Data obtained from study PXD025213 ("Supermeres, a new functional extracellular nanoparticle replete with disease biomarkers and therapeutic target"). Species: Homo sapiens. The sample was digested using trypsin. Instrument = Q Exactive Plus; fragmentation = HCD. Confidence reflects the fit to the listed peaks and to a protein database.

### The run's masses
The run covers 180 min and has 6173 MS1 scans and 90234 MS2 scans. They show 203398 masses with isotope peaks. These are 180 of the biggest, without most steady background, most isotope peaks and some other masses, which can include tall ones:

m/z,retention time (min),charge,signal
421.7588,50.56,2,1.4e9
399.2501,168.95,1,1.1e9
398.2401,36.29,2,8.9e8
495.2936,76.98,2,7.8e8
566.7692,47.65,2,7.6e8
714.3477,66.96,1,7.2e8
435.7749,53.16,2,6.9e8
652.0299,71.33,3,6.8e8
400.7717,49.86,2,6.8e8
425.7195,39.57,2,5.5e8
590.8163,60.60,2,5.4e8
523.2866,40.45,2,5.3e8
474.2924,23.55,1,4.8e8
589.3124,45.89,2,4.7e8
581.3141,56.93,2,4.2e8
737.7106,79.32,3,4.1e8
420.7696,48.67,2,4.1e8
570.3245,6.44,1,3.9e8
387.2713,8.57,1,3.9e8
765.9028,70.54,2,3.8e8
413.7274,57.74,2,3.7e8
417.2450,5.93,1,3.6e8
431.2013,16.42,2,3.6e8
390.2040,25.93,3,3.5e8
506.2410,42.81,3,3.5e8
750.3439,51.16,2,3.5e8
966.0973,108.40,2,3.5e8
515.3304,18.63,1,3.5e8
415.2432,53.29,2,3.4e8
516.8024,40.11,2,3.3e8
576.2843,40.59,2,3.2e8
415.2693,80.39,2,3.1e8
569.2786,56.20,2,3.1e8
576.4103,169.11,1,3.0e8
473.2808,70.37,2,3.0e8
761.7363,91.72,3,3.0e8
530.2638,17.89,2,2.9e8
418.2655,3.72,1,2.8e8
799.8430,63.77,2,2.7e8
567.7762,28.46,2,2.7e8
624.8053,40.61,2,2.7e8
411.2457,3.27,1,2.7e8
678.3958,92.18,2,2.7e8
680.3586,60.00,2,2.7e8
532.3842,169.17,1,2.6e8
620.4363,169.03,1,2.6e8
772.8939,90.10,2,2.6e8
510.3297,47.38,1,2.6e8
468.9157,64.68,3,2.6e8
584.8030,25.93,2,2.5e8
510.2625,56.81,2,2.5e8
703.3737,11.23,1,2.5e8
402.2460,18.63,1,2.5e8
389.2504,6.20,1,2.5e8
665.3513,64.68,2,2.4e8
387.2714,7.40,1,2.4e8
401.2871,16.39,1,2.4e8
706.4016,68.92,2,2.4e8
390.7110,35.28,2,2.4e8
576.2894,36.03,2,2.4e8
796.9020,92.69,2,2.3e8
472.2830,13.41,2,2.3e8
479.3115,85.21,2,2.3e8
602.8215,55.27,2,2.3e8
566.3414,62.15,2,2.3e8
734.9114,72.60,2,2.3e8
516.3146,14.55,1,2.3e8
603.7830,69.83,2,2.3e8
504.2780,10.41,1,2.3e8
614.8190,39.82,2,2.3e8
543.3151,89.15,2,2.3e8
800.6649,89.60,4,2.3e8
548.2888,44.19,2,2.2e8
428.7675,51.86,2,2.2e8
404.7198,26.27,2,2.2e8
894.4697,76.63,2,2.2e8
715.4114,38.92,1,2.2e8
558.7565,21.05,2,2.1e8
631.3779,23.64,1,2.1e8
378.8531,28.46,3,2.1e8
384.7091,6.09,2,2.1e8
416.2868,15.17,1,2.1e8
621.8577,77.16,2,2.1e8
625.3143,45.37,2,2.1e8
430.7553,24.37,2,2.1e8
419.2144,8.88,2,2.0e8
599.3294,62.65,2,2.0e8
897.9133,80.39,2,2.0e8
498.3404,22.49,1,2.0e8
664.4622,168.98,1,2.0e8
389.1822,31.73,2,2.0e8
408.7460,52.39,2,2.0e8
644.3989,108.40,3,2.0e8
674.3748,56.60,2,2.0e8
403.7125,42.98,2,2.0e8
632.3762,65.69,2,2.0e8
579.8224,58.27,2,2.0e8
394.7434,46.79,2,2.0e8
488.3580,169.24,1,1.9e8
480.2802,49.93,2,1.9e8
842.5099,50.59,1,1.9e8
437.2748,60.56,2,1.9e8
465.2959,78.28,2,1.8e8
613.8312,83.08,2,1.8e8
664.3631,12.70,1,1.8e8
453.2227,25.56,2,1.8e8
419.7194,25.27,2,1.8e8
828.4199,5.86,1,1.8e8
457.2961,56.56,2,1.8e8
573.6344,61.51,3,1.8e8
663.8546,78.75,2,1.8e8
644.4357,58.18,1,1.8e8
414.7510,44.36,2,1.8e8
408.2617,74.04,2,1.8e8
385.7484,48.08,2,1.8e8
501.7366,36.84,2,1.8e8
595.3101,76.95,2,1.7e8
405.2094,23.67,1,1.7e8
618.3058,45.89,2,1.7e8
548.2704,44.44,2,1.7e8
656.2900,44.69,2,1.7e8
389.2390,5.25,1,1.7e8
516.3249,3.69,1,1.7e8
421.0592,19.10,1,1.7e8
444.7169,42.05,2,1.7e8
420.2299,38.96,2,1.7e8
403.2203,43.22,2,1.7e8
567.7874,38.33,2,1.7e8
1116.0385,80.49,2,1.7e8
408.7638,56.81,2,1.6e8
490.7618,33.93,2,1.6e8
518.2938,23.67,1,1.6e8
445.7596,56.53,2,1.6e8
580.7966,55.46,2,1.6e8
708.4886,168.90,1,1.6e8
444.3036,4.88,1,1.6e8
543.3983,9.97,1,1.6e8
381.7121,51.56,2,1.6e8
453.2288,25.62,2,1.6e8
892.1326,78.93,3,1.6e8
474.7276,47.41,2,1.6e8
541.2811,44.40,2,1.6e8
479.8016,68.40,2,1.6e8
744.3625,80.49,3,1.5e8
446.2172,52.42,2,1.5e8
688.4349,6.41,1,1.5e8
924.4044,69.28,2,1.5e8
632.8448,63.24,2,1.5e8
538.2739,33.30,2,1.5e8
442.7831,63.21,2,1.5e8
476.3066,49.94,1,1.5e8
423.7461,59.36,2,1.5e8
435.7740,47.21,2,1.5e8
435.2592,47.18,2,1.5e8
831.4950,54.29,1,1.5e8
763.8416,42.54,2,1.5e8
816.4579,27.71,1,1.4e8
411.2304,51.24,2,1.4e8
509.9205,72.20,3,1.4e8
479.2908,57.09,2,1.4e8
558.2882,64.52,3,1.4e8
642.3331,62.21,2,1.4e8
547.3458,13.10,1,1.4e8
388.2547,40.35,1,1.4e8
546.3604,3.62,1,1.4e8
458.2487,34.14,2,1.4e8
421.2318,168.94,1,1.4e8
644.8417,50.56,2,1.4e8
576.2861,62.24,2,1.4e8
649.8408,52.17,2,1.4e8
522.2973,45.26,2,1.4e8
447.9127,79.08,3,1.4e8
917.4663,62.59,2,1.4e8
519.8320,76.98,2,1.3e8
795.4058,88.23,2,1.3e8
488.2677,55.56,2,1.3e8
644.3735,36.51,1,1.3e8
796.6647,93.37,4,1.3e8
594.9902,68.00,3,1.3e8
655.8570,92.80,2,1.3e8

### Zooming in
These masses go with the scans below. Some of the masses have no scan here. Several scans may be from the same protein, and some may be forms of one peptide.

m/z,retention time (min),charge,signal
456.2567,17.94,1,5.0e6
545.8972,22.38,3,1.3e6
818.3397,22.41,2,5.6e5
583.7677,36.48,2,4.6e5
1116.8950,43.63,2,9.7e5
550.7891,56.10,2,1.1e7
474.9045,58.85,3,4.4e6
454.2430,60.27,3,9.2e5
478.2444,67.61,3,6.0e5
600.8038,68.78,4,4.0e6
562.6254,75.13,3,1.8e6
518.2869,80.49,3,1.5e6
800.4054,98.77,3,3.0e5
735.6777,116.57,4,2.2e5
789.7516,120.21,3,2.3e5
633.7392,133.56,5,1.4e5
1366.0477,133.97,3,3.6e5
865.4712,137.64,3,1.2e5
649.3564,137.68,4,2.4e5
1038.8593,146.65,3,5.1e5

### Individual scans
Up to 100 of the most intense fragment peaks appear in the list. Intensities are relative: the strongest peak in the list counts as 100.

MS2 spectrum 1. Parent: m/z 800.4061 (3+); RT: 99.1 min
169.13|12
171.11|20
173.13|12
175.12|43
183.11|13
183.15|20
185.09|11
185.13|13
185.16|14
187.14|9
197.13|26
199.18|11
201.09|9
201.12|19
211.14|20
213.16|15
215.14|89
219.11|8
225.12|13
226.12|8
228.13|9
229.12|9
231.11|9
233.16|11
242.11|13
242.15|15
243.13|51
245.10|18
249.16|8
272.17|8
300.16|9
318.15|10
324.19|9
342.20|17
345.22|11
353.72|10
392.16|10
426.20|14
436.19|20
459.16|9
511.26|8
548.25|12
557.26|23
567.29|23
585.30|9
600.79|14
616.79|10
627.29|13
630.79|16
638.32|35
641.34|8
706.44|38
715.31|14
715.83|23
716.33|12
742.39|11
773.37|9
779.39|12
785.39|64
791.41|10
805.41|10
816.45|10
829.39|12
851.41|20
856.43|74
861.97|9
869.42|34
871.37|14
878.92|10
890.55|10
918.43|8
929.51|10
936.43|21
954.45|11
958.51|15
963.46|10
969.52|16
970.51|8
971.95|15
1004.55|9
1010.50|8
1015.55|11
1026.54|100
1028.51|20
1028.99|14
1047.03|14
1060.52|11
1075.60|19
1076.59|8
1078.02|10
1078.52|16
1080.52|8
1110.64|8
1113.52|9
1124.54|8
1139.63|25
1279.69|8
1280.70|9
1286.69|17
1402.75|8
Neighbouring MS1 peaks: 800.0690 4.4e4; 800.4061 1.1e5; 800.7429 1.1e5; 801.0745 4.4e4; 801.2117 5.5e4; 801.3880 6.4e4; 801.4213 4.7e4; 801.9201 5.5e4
Peptide matches:
1. ELPRPEM[+15.9949]PM[+15.9949]FLGLAFATQYR [0.99]
Ions assigned:
- y1, 175.12
- y4, 567.29
- y5, 638.32
- y6, 785.39
- y7, 856.43
- y8, 969.52
- y9, 1026.54
- y10, 1139.63
- y11, 1286.69
- b2, 243.13
- b7, 869.42
- b9, 1113.52
- b9(2+), 557.26
- b10(2+), 630.79
- b2-H2O, 225.12
- b7-H2O, 851.41
- b7-H2O(2+), 426.20
- b9-H2O(2+), 548.25
- a2, 215.14
- LG internal, 171.11
- LP-CO internal, 183.15
- LA internal, 185.13
- LP internal, 211.14
- AF internal, 219.11
- GLA internal, 242.15
- M[+15.9949]P internal, 245.10
- PM[+15.9949]F internal, 392.16
- PRPEM[+15.9949] internal, 627.29

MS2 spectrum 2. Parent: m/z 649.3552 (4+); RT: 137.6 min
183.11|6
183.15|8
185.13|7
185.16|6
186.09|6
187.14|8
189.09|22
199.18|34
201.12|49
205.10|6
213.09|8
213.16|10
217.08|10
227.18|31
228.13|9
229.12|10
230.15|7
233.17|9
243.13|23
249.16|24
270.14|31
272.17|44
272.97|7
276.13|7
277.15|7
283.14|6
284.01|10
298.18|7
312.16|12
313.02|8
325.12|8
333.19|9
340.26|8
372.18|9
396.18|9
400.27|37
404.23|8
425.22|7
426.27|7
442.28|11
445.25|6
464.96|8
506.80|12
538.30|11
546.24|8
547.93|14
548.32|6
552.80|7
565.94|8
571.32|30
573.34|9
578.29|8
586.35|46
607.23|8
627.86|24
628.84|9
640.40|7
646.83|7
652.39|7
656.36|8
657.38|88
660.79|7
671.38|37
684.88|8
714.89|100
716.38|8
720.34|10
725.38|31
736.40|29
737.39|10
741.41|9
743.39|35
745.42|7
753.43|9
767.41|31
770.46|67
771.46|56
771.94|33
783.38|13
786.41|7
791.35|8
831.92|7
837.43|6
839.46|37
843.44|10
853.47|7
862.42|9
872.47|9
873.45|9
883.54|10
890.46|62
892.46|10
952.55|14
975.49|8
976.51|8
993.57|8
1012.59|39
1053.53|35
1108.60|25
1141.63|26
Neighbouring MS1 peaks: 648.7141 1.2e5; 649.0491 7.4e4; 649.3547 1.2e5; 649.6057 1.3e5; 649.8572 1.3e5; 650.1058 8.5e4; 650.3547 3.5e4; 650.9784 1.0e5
Peptide matches:
1. DTTKPISFYLSSLEELLAWKPR [0.99]
Ions assigned:
- y2, 272.17
- y3, 400.27
- y4, 586.35
- y5, 657.38
- y6, 770.46
- y7, 883.54
- y7(2+), 442.28
- y8, 1012.59
- y8(2+), 506.80
- y9, 1141.63
- y9(2+), 571.32
- y10(2+), 627.86
- y11(2+), 671.38
- y12(2+), 714.89
- b2, 217.08
- b6, 656.36
- b7, 743.39
- b8, 890.46
- b9, 1053.53
- y6-NH3, 753.43
- b7-H2O, 725.38
- b8-H2O, 872.47
- b14-NH3(2+), 783.38
- a2, 189.09
- IS-H2O internal, 183.11
- LL-CO internal, 199.18
- IS internal, 201.12
- LL internal, 227.18
- TK internal, 230.15
- LE internal, 243.13
- YL-CO internal, 249.16
- YL internal, 277.15
- PIS internal, 298.18
- LEE internal, 372.18
- PISF internal, 445.25

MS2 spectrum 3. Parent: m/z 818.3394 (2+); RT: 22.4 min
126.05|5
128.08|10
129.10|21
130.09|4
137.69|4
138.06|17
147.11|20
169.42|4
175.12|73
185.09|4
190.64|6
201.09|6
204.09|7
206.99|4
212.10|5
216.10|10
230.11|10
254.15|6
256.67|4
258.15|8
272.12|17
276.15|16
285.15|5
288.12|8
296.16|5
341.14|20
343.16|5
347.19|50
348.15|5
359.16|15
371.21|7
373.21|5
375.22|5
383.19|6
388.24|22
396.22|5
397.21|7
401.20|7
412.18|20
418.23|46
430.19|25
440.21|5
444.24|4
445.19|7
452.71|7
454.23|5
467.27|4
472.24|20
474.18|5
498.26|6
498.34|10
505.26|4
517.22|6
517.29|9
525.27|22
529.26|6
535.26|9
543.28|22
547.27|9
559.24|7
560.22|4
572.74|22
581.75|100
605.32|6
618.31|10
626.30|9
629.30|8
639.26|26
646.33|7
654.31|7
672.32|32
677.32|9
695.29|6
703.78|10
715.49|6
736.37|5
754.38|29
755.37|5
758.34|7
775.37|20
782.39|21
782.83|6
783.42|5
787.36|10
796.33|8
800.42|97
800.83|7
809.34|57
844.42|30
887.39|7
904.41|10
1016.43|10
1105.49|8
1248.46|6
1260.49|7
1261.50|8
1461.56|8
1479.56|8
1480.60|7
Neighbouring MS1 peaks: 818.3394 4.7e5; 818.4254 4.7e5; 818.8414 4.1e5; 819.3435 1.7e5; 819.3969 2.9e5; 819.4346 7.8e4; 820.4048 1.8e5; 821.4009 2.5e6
Peptide matches:
1. AGTEDEEEEEEGRR [0.99]
Ions assigned:
- y1, 175.12
- y3, 388.24
- y4, 517.29
- y5, 646.33
- y6, 775.37
- y7, 904.41
- y7(2+), 452.71
- y8(2+), 517.22
- y9(2+), 581.75
- y10(2+), 639.26
- y11(2+), 703.78
- y13(2+), 782.83
- b3, 230.11
- b4, 359.16
- b5, 474.18
- b11, 1248.46
- b13, 1461.56
- y3-NH3, 371.21
- y5-NH3, 629.30
- y6-NH3, 758.34
- y7-NH3, 887.39
- y8-NH3, 1016.43
- y9-H2O(2+), 572.74
- y10-NH3, 1260.49
- y11-NH3(2+), 695.29
- b3-H2O, 212.10
- b4-H2O, 341.14
- precursor-H2O(2+), 809.34
- y10-NH3 isotope, 1261.50

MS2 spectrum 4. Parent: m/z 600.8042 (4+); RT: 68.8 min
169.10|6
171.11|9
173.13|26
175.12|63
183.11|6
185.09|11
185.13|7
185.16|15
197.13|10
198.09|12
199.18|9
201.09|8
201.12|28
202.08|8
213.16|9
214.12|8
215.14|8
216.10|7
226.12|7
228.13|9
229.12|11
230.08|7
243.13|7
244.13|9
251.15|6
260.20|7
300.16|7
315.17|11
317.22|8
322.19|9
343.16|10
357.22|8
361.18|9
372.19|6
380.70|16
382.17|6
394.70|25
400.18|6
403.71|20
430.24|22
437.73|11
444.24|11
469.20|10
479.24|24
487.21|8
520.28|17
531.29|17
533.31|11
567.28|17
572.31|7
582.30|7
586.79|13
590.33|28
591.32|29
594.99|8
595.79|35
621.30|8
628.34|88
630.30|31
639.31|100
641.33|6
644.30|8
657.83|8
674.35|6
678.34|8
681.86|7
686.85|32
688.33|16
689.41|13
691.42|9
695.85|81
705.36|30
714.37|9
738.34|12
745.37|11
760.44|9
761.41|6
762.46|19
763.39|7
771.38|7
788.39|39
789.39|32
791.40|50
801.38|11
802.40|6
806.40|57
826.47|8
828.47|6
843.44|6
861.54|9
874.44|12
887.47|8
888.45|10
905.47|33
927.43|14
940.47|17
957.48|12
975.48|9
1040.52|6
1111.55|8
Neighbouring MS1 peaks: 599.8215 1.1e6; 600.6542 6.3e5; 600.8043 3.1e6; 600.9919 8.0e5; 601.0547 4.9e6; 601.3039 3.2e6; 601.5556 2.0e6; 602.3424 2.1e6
Peptide matches: no confident match

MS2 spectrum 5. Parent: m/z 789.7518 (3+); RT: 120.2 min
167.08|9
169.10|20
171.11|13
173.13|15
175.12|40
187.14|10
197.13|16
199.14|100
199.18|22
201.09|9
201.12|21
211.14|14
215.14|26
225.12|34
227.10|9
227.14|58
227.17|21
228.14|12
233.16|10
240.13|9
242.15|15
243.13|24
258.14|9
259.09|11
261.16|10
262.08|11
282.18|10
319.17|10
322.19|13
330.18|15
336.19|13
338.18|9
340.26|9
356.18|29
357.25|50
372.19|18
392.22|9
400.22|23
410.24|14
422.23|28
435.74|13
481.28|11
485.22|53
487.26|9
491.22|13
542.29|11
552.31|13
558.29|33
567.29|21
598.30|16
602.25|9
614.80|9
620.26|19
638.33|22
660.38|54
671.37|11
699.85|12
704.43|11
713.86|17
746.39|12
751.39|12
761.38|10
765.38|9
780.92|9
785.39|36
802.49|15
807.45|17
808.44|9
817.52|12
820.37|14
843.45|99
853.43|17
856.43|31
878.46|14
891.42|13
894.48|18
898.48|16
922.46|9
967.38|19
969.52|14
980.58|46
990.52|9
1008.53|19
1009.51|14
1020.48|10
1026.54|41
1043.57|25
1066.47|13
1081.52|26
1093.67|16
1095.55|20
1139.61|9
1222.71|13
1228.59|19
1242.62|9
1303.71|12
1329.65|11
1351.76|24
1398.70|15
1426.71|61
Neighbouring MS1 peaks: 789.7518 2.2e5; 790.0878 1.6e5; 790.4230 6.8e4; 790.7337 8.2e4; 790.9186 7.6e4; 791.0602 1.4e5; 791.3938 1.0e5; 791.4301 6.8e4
Against scan 1, this peptide measures about 31.96 Da lighter. Shared peaks include that scan's y1, y4, y5, y6, y7, y8, y9 and y10. Moved by the same mass, divided by the ion's charge: scan 1's b10(2+) to 614.80.
Peptide matches:
1. ELPRPEMPMFLGLAFATQYR [0.90]
Ions assigned:
- y1, 175.12
- y2, 338.18
- y4, 567.29
- y5, 638.33
- y6, 785.39
- y7, 856.43
- y8, 969.52
- y9, 1026.54
- y10, 1139.61
- b2, 243.13
- b7, 853.43
- b9, 1081.52
- b10, 1228.59
- b10(2+), 614.80
- b12, 1398.70
- b12(2+), 699.85
- y9-H2O, 1008.53
- y9-NH3, 1009.51
- b2-H2O, 225.12
- b4-NH3(2+), 240.13
- a2, 215.14
- GLA internal, 242.15

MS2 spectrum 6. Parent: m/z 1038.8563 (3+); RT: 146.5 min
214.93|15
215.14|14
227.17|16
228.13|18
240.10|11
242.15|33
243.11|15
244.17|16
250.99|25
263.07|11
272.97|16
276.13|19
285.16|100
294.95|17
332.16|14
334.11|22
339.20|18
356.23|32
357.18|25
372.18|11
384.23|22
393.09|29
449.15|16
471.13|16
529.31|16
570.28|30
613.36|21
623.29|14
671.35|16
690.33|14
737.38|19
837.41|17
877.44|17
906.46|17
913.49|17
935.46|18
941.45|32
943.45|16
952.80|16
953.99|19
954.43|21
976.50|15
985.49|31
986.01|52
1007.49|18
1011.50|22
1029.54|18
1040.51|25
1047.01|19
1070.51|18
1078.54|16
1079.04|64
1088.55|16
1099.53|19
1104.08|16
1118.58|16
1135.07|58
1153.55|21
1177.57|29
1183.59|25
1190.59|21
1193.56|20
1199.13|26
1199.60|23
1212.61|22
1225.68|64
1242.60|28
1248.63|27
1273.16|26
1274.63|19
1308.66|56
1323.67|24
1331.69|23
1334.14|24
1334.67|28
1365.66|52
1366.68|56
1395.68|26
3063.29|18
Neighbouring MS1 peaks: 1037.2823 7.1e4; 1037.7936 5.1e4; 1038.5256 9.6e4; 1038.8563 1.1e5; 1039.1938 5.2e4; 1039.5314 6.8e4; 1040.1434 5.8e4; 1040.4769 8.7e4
Peptide matches:
1. LGNVDAFQLADGLQYIFAHVGQLTGM[+15.9949]YR at M+1 [0.60]
2. LGNVDAFQ[+0.9840]LADGLQYIFAHVGQLTGM[+15.9949]YR [0.25]
3. another sequence or form [0.15]
The 1 Da shift has two readings: isotope or deamidation.
Ions assigned for the leading candidate:
- y3(2+), 243.11
- y8, 941.45
- y9, 1040.51
- y10, 1177.57
- y11, 1248.63
- y12, 1395.68
- y17(2+), 985.49
- y19(2+), 1078.54
- y20(2+), 1135.07
- y21(2+), 1199.13
- y24(2+), 1365.66
- b3, 285.16
- b4, 384.23
- b6, 570.28
- b10, 1029.54
- y17-H2O(2+), 976.50
- y21-NH3(2+), 1190.59
- b12-H2O, 1183.59
- a4, 356.23
- LADG internal, 357.18
- y19(2+) isotope, 1079.04

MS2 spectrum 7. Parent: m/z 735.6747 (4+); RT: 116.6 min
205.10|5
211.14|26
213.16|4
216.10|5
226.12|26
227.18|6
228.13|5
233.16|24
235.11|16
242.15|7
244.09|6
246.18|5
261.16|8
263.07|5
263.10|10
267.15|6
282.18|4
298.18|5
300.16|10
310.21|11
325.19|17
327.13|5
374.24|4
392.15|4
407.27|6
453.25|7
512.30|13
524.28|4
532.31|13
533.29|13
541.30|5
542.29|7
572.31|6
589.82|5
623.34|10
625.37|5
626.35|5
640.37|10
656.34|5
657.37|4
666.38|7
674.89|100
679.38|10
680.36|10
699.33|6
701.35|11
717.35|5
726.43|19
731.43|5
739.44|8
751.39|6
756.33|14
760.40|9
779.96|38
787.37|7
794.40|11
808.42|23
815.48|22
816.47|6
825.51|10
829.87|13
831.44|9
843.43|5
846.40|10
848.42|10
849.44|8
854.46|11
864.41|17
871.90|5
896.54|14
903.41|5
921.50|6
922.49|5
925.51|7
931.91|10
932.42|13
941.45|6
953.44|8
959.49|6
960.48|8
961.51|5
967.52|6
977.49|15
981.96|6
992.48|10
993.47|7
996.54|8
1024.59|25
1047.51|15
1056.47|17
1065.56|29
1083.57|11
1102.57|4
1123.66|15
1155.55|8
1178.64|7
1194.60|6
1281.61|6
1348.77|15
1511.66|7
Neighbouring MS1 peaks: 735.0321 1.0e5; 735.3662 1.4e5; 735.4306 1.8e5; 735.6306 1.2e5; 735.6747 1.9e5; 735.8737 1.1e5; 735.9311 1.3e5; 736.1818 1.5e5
Peptide matches:
1. LGEIQVVDAASLLAPLPQVQAVTISHIR at M+1 [0.99]
Ions assigned:
- y4, 512.30
- y5, 625.37
- y6, 726.43
- y7, 825.51
- y8, 896.54
- y9, 1024.59
- y10, 1123.66
- y11(2+), 626.35
- y12, 1348.77
- y12(2+), 674.89
- y13(2+), 731.43
- y14(2+), 779.96
- y15(2+), 815.48
- b3, 300.16
- b5, 541.30
- b6, 640.37
- b7, 739.44
- b8, 854.46
- b9, 925.51
- b10, 996.54
- b11, 1083.57
- y12-NH3(2+), 666.38
- b5-NH3, 524.28
- b6-NH3, 623.34
- b11-H2O, 1065.56
- b12-H2O, 1178.64
- LAP internal, 282.18
- PQV internal, 325.19
- PQVQ internal, 453.25

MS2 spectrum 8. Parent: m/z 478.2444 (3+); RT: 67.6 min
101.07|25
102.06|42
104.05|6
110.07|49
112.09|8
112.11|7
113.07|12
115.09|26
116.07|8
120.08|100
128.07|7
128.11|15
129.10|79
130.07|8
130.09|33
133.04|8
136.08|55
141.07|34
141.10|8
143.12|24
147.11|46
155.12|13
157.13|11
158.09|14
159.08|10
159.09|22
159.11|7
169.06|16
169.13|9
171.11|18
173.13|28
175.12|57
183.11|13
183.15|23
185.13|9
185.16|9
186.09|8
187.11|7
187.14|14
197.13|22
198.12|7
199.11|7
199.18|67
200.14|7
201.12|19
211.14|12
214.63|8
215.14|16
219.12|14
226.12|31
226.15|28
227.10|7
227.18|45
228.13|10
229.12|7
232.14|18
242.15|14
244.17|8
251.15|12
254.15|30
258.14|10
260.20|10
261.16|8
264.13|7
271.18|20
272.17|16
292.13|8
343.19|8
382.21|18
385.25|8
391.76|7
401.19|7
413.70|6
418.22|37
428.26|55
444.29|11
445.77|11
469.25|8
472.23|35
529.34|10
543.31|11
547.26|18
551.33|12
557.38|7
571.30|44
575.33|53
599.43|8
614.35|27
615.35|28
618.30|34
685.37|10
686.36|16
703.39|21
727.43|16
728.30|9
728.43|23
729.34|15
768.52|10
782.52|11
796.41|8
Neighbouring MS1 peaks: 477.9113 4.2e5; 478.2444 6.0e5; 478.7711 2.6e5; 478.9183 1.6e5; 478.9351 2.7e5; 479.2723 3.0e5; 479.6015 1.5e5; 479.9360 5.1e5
Peptide matches:
1. EGFRVPQAEWGR at M+1 [0.99]
Ions assigned:
- y1, 175.12
- y2, 232.14
- y3, 418.22
- y4, 547.26
- y5, 618.30
- b6, 686.36
- y1-NH3, 158.09
- y3-NH3, 401.19
- y7-NH3(2+), 413.70
- b2-H2O, 169.06
- b5-H2O, 571.30
- b7-H2O, 796.41
- a1, 102.06
- a2, 159.08
- precursor-NH3(3+), 472.23
- immonium Q, 101.07
- immonium R-NH3, 112.09
- immonium F, 120.08
- immonium W, 159.09

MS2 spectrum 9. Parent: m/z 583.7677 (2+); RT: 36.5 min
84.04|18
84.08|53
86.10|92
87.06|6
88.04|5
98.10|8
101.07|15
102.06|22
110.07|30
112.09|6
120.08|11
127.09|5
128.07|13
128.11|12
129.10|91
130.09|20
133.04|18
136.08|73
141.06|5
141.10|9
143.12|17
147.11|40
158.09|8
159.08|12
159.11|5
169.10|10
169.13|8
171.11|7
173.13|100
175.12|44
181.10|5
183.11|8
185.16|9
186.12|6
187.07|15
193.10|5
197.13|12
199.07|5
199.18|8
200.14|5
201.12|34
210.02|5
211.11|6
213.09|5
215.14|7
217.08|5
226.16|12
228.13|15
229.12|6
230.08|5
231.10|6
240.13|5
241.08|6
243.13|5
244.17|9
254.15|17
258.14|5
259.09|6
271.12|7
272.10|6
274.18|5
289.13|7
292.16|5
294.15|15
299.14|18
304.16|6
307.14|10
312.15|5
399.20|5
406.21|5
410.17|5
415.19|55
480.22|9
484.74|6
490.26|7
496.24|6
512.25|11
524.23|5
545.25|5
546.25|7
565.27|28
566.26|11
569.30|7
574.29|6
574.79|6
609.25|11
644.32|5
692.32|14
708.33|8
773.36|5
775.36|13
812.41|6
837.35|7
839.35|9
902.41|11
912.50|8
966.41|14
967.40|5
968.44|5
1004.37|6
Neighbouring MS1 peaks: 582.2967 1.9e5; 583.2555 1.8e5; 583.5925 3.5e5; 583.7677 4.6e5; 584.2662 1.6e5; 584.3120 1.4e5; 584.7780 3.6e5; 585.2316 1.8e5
Peptide matches:
1. SIEEVEADM[+15.9949]K [0.99]
Ions assigned:
- y1, 147.11
- y2, 294.15
- y4, 480.22
- y5, 609.25
- y6, 708.33
- y7, 837.35
- y8, 966.41
- b2, 201.12
- y1-H2O, 129.10
- y1-NH3, 130.09
- y8-CH4SO, 902.41
- b2-H2O, 183.11
- b3-H2O, 312.15
- a2, 173.13
- immonium E-H2O, 84.04
- immonium K-NH3, 84.08
- immonium L/I, 86.10
- immonium D, 88.04
- immonium E, 102.06

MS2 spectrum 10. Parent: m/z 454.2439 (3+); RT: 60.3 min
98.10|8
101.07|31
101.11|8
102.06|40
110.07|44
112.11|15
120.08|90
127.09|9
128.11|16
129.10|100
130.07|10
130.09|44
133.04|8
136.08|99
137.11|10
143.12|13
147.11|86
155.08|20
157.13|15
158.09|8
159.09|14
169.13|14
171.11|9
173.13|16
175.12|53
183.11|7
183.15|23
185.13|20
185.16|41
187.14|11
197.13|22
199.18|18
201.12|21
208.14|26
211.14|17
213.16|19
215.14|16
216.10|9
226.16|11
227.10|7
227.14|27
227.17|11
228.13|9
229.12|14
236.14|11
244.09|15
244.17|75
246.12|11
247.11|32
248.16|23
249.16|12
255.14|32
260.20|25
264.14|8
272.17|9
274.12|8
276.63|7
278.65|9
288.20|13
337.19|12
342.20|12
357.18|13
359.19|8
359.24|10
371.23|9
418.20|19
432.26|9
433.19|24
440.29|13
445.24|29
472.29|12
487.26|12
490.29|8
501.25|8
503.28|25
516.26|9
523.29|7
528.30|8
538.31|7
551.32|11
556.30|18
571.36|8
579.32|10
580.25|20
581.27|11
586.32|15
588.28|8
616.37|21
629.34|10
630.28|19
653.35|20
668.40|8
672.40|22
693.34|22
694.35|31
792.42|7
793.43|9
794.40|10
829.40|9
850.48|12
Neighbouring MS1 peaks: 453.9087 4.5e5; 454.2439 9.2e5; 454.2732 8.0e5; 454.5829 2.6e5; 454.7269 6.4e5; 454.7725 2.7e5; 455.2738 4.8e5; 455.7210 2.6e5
Peptide matches:
1. RM[+15.9949]EFLVEPVPK [0.90]
Ions assigned:
- y1, 147.11
- y2, 244.17
- y4, 440.29
- y6, 668.40
- b3, 433.19
- b4, 580.25
- b5, 693.34
- b6, 792.42
- y1-H2O, 129.10
- y1-NH3, 130.09
- y2-H2O, 226.16
- y2-NH3, 227.14
- y5-H2O, 551.32
- b4-CH4SO, 516.26
- b5-CH4SO, 629.34
- b8-NH3(2+), 501.25
- LVE internal, 342.20
- immonium K, 101.11
- immonium E, 102.06
- immonium F, 120.08

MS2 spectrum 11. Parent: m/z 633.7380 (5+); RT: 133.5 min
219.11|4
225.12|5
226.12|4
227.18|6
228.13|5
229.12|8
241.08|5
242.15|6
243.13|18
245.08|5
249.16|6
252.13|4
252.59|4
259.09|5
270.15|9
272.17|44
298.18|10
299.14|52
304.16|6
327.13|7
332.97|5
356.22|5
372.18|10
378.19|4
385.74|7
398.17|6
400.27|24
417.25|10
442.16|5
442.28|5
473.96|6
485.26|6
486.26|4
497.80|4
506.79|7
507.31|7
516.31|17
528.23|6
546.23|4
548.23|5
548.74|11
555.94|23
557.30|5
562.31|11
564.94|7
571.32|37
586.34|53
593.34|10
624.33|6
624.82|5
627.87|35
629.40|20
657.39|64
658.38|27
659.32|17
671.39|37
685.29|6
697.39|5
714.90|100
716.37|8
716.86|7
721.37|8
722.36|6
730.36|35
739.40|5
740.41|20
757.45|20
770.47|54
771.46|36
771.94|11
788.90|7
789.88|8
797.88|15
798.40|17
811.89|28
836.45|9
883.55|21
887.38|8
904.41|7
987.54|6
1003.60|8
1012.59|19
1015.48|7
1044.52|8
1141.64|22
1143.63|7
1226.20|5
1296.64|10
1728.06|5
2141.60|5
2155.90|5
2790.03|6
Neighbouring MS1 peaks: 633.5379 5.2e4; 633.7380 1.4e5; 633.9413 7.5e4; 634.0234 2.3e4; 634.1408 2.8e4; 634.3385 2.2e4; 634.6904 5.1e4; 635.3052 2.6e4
Peptide matches:
1. YYDKDTTKPISFYLSSLEELLAWKPR at M+1 [0.99]
Ions assigned:
- y2, 272.17
- y3, 400.27
- y4, 586.34
- y5, 657.39
- y6, 770.47
- y6(2+), 385.74
- y7, 883.55
- y7(2+), 442.28
- y8, 1012.59
- y9, 1141.64
- y9(2+), 571.32
- y10(2+), 627.87
- y11(2+), 671.39
- y12(2+), 714.90
- b2, 327.13
- b3, 442.16
- b5, 685.29
- b7, 887.38
- b8, 1015.48
- b12(2+), 730.36
- b13(2+), 811.89
- y8-H2O(2+), 497.80
- y9-H2O(2+), 562.31
- a2, 299.14
- LE-H2O internal, 225.12
- LL internal, 227.18
- EE-H2O internal, 241.08
- LE internal, 243.13
- EE internal, 259.09
- PIS internal, 298.18
- LEE internal, 372.18
- SFY internal, 398.17
- LEEL internal, 485.26

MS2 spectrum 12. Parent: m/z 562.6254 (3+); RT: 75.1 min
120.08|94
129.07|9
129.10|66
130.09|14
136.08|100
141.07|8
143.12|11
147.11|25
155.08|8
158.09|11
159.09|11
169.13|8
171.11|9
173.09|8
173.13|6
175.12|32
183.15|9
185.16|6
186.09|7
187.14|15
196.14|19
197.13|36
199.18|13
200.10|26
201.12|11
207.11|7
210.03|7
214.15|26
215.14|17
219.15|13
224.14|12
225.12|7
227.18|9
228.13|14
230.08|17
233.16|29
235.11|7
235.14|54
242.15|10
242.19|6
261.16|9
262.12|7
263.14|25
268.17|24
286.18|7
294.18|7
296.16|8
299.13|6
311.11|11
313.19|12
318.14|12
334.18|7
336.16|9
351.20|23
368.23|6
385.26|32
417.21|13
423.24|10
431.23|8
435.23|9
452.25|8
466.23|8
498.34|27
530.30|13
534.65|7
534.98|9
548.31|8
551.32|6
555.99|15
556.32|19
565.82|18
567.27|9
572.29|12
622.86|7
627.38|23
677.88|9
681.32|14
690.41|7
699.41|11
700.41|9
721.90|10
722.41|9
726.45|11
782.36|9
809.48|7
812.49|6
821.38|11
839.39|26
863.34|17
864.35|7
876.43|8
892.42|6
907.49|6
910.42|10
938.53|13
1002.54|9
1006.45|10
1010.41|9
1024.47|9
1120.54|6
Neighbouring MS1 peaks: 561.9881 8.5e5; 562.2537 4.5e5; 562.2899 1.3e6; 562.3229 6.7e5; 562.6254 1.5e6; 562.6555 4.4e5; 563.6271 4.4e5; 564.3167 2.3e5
Peptide matches: none found
Part of the spectrum fits: QLAQIKEM[+15.9949]VELPLR (3+), giving y1 175.12, b2 242.15, b3 313.19, y3 385.26, y4 498.34, y5 627.38, y6 726.45

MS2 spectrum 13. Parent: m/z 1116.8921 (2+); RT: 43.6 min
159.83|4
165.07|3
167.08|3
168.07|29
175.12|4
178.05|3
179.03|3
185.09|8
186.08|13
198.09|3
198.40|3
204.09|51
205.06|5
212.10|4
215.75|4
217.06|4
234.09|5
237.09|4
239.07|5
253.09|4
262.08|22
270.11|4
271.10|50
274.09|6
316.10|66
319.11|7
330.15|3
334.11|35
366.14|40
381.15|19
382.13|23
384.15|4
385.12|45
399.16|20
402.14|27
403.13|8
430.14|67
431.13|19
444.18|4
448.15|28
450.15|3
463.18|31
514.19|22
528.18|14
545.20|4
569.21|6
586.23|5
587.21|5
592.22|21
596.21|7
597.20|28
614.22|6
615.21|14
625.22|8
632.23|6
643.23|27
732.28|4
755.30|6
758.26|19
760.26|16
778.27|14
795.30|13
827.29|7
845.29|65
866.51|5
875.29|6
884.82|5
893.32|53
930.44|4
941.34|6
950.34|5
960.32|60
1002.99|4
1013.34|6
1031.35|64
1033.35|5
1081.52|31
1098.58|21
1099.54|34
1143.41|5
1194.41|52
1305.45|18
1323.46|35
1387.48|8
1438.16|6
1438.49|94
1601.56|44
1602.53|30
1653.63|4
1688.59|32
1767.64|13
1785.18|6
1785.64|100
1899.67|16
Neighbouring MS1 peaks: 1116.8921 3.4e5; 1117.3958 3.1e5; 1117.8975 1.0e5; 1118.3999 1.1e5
Peptide matches:
1. EGM[+15.9949]NPSYDEYADSDEDQHD [0.99]
Ions assigned:
- y2, 271.10
- y3, 399.16
- y4, 514.19
- y5, 643.23
- y6, 758.26
- y7, 845.29
- y8, 960.32
- y9, 1031.35
- y10, 1194.41
- y11, 1323.46
- y12, 1438.49
- y13, 1601.56
- y14, 1688.59
- y15, 1785.64
- y15(2+), 893.32
- y16, 1899.67
- y16(2+), 950.34
- b3, 334.11
- b4, 448.15
- b5, 545.20
- b6, 632.23
- b7, 795.30
- y2-H2O, 253.09
- y3-H2O, 381.15
- y3-NH3, 382.13
- y5-H2O, 625.22
- y7-H2O, 827.29
- y9-H2O, 1013.34
- y11-H2O, 1305.45
- y15-H2O, 1767.64
- y15-NH3(2+), 884.82
- y16-H2O(2+), 941.34
- b3-CH4SO, 270.11
- b3-H2O, 316.10
- b4-CH4SO, 384.15
- b4-H2O, 430.14
- b4-NH3, 431.13
- b5-NH3, 528.18
- b6-H2O, 614.22
- b6-NH3, 615.21
- b7-NH3, 778.27
- PS-H2O internal, 167.08
- PS internal, 185.09
- GM[+15.9949] internal, 205.06
- NP internal, 212.10
- M[+15.9949]N-CO internal, 234.09
- M[+15.9949]N internal, 262.08
- GM[+15.9949]N internal, 319.11
- PSYD internal, 463.18
- PSYDE internal, 592.22

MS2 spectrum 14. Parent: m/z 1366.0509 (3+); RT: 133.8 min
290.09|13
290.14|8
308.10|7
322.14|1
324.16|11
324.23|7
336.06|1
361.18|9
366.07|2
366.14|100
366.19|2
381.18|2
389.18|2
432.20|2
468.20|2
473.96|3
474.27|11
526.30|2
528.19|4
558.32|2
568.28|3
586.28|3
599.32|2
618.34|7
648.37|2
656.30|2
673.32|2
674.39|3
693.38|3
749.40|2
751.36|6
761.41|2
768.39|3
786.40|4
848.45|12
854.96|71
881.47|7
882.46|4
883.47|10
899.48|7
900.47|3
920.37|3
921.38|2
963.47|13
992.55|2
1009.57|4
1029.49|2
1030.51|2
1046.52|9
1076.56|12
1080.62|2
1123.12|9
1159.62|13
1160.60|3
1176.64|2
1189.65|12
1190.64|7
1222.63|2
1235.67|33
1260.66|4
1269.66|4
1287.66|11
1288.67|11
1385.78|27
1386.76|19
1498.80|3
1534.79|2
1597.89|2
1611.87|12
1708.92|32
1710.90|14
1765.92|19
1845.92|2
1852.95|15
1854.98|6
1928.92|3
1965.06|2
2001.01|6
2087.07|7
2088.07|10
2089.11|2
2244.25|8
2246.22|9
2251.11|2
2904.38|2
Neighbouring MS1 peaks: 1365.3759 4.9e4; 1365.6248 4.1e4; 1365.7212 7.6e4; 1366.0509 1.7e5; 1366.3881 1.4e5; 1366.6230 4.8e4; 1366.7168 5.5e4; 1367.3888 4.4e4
Peptide matches:
1. QDLTQSLIM[+15.9949]IQPILYAYSFSGPPEPVLLDSSSILADR at M+2 [0.99]
Ions assigned:
- y2, 290.14
- y3, 361.18
- y4, 474.27
- y6, 674.39
- y7, 761.41
- y8, 848.45
- y9, 963.47
- y10, 1076.56
- y11, 1189.65
- y13, 1385.78
- y13(2+), 693.38
- y15, 1611.87
- y16, 1708.92
- y16(2+), 854.96
- y17, 1765.92
- y17(2+), 883.47
- y18, 1852.95
- y20, 2087.07
- b5, 586.28
- b6, 673.32
- b7, 786.40
- b8, 899.48
- b9, 1046.52
- b10, 1159.62
- b11, 1287.66
- y14-NH3(2+), 749.40
- b5-H2O, 568.28
- b6-NH3, 656.30
- b7-H2O, 768.39
- b8-H2O, 881.47
- b8-NH3, 882.46
- b9-NH3, 1029.49
- b11-H2O, 1269.66
- AYS internal, 322.14
- PPE internal, 324.16
- PIL internal, 324.23
- GPPE internal, 381.18
- M[+15.9949]IQ internal, 389.18
- b11 isotope, 1288.67
- y20 isotope, 2088.07

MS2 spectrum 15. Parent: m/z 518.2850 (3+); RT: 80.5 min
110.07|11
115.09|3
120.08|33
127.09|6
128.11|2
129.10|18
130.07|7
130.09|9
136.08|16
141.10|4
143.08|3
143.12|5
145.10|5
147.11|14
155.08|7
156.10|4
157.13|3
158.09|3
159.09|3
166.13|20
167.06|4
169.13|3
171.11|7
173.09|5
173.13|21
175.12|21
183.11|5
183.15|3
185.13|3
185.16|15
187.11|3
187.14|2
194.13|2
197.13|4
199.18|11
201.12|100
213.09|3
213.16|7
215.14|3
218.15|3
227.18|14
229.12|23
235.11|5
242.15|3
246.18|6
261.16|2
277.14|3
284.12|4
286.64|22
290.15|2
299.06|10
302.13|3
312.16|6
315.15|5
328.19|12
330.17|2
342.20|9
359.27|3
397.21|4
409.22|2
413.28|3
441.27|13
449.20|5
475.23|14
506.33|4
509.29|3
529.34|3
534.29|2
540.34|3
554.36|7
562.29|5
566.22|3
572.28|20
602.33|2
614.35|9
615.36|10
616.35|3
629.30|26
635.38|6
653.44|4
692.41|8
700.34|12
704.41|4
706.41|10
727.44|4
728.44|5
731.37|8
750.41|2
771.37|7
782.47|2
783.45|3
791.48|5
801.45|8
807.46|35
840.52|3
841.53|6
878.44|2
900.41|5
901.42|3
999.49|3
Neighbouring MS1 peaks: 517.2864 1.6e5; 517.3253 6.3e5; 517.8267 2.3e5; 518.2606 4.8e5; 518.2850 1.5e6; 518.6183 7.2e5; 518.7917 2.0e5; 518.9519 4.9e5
Peptide matches:
1. IVDLLVEAAGPGQDR [0.99]
Ions assigned:
- y1, 175.12
- y2, 290.15
- y4, 475.23
- y5, 572.28
- y5(2+), 286.64
- y6, 629.30
- y6(2+), 315.15
- y7, 700.34
- y8, 771.37
- y9, 900.41
- y10, 999.49
- b2, 213.16
- b3, 328.19
- b4, 441.27
- b5, 554.36
- b7, 782.47
- y1-NH3, 158.09
- a2, 185.16
- a4, 413.28
- DLL internal, 342.20

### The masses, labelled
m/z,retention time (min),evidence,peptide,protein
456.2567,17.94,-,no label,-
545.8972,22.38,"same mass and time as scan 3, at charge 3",AGTEDEEEEEEGRR,PSMG1
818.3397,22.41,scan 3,AGTEDEEEEEEGRR,PSMG1
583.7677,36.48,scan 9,SIEEVEADM[+15.9949]K,CCDC22
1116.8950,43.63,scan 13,EGM[+15.9949]NPSYDEYADSDEDQHD,SSRP1
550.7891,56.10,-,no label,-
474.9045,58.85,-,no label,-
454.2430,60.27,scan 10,RM[+15.9949]EFLVEPVPK,ENGASE
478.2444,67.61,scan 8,EGFRVPQAEWGR at M+1,ENGASE
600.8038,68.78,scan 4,no label,-
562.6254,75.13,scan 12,no label,-
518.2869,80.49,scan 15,IVDLLVEAAGPGQDR,ENGASE
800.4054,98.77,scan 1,ELPRPEM[+15.9949]PM[+15.9949]FLGLAFATQYR,ENGASE
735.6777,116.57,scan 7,LGEIQVVDAASLLAPLPQVQAVTISHIR at M+1,ENGASE
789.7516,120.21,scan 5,ELPRPEMPMFLGLAFATQYR,ENGASE
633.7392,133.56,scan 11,YYDKDTTKPISFYLSSLEELLAWKPR at M+1,ENGASE
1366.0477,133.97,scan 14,QDLTQSLIM[+15.9949]IQPILYAYSFSGPPEPVLLDSSSILADR at M+2,SEC23A
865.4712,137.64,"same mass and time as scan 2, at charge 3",DTTKPISFYLSSLEELLAWKPR,ENGASE
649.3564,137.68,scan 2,DTTKPISFYLSSLEELLAWKPR,ENGASE
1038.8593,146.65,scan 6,LGNVDAFQLADGLQYIFAHVGQLTGM[+15.9949]YR at M+1 (uncertain),PRPF8

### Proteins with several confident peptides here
- Scans 1, 2, 5, 7, 8, 10, 11 and 15: 7 peptides of Cytosolic endo-beta-N-acetylglucosaminidase (ENGASE, Q8NFI3). These scans cover residues 74-99, 601-628 and 677-734 of its 743 residues.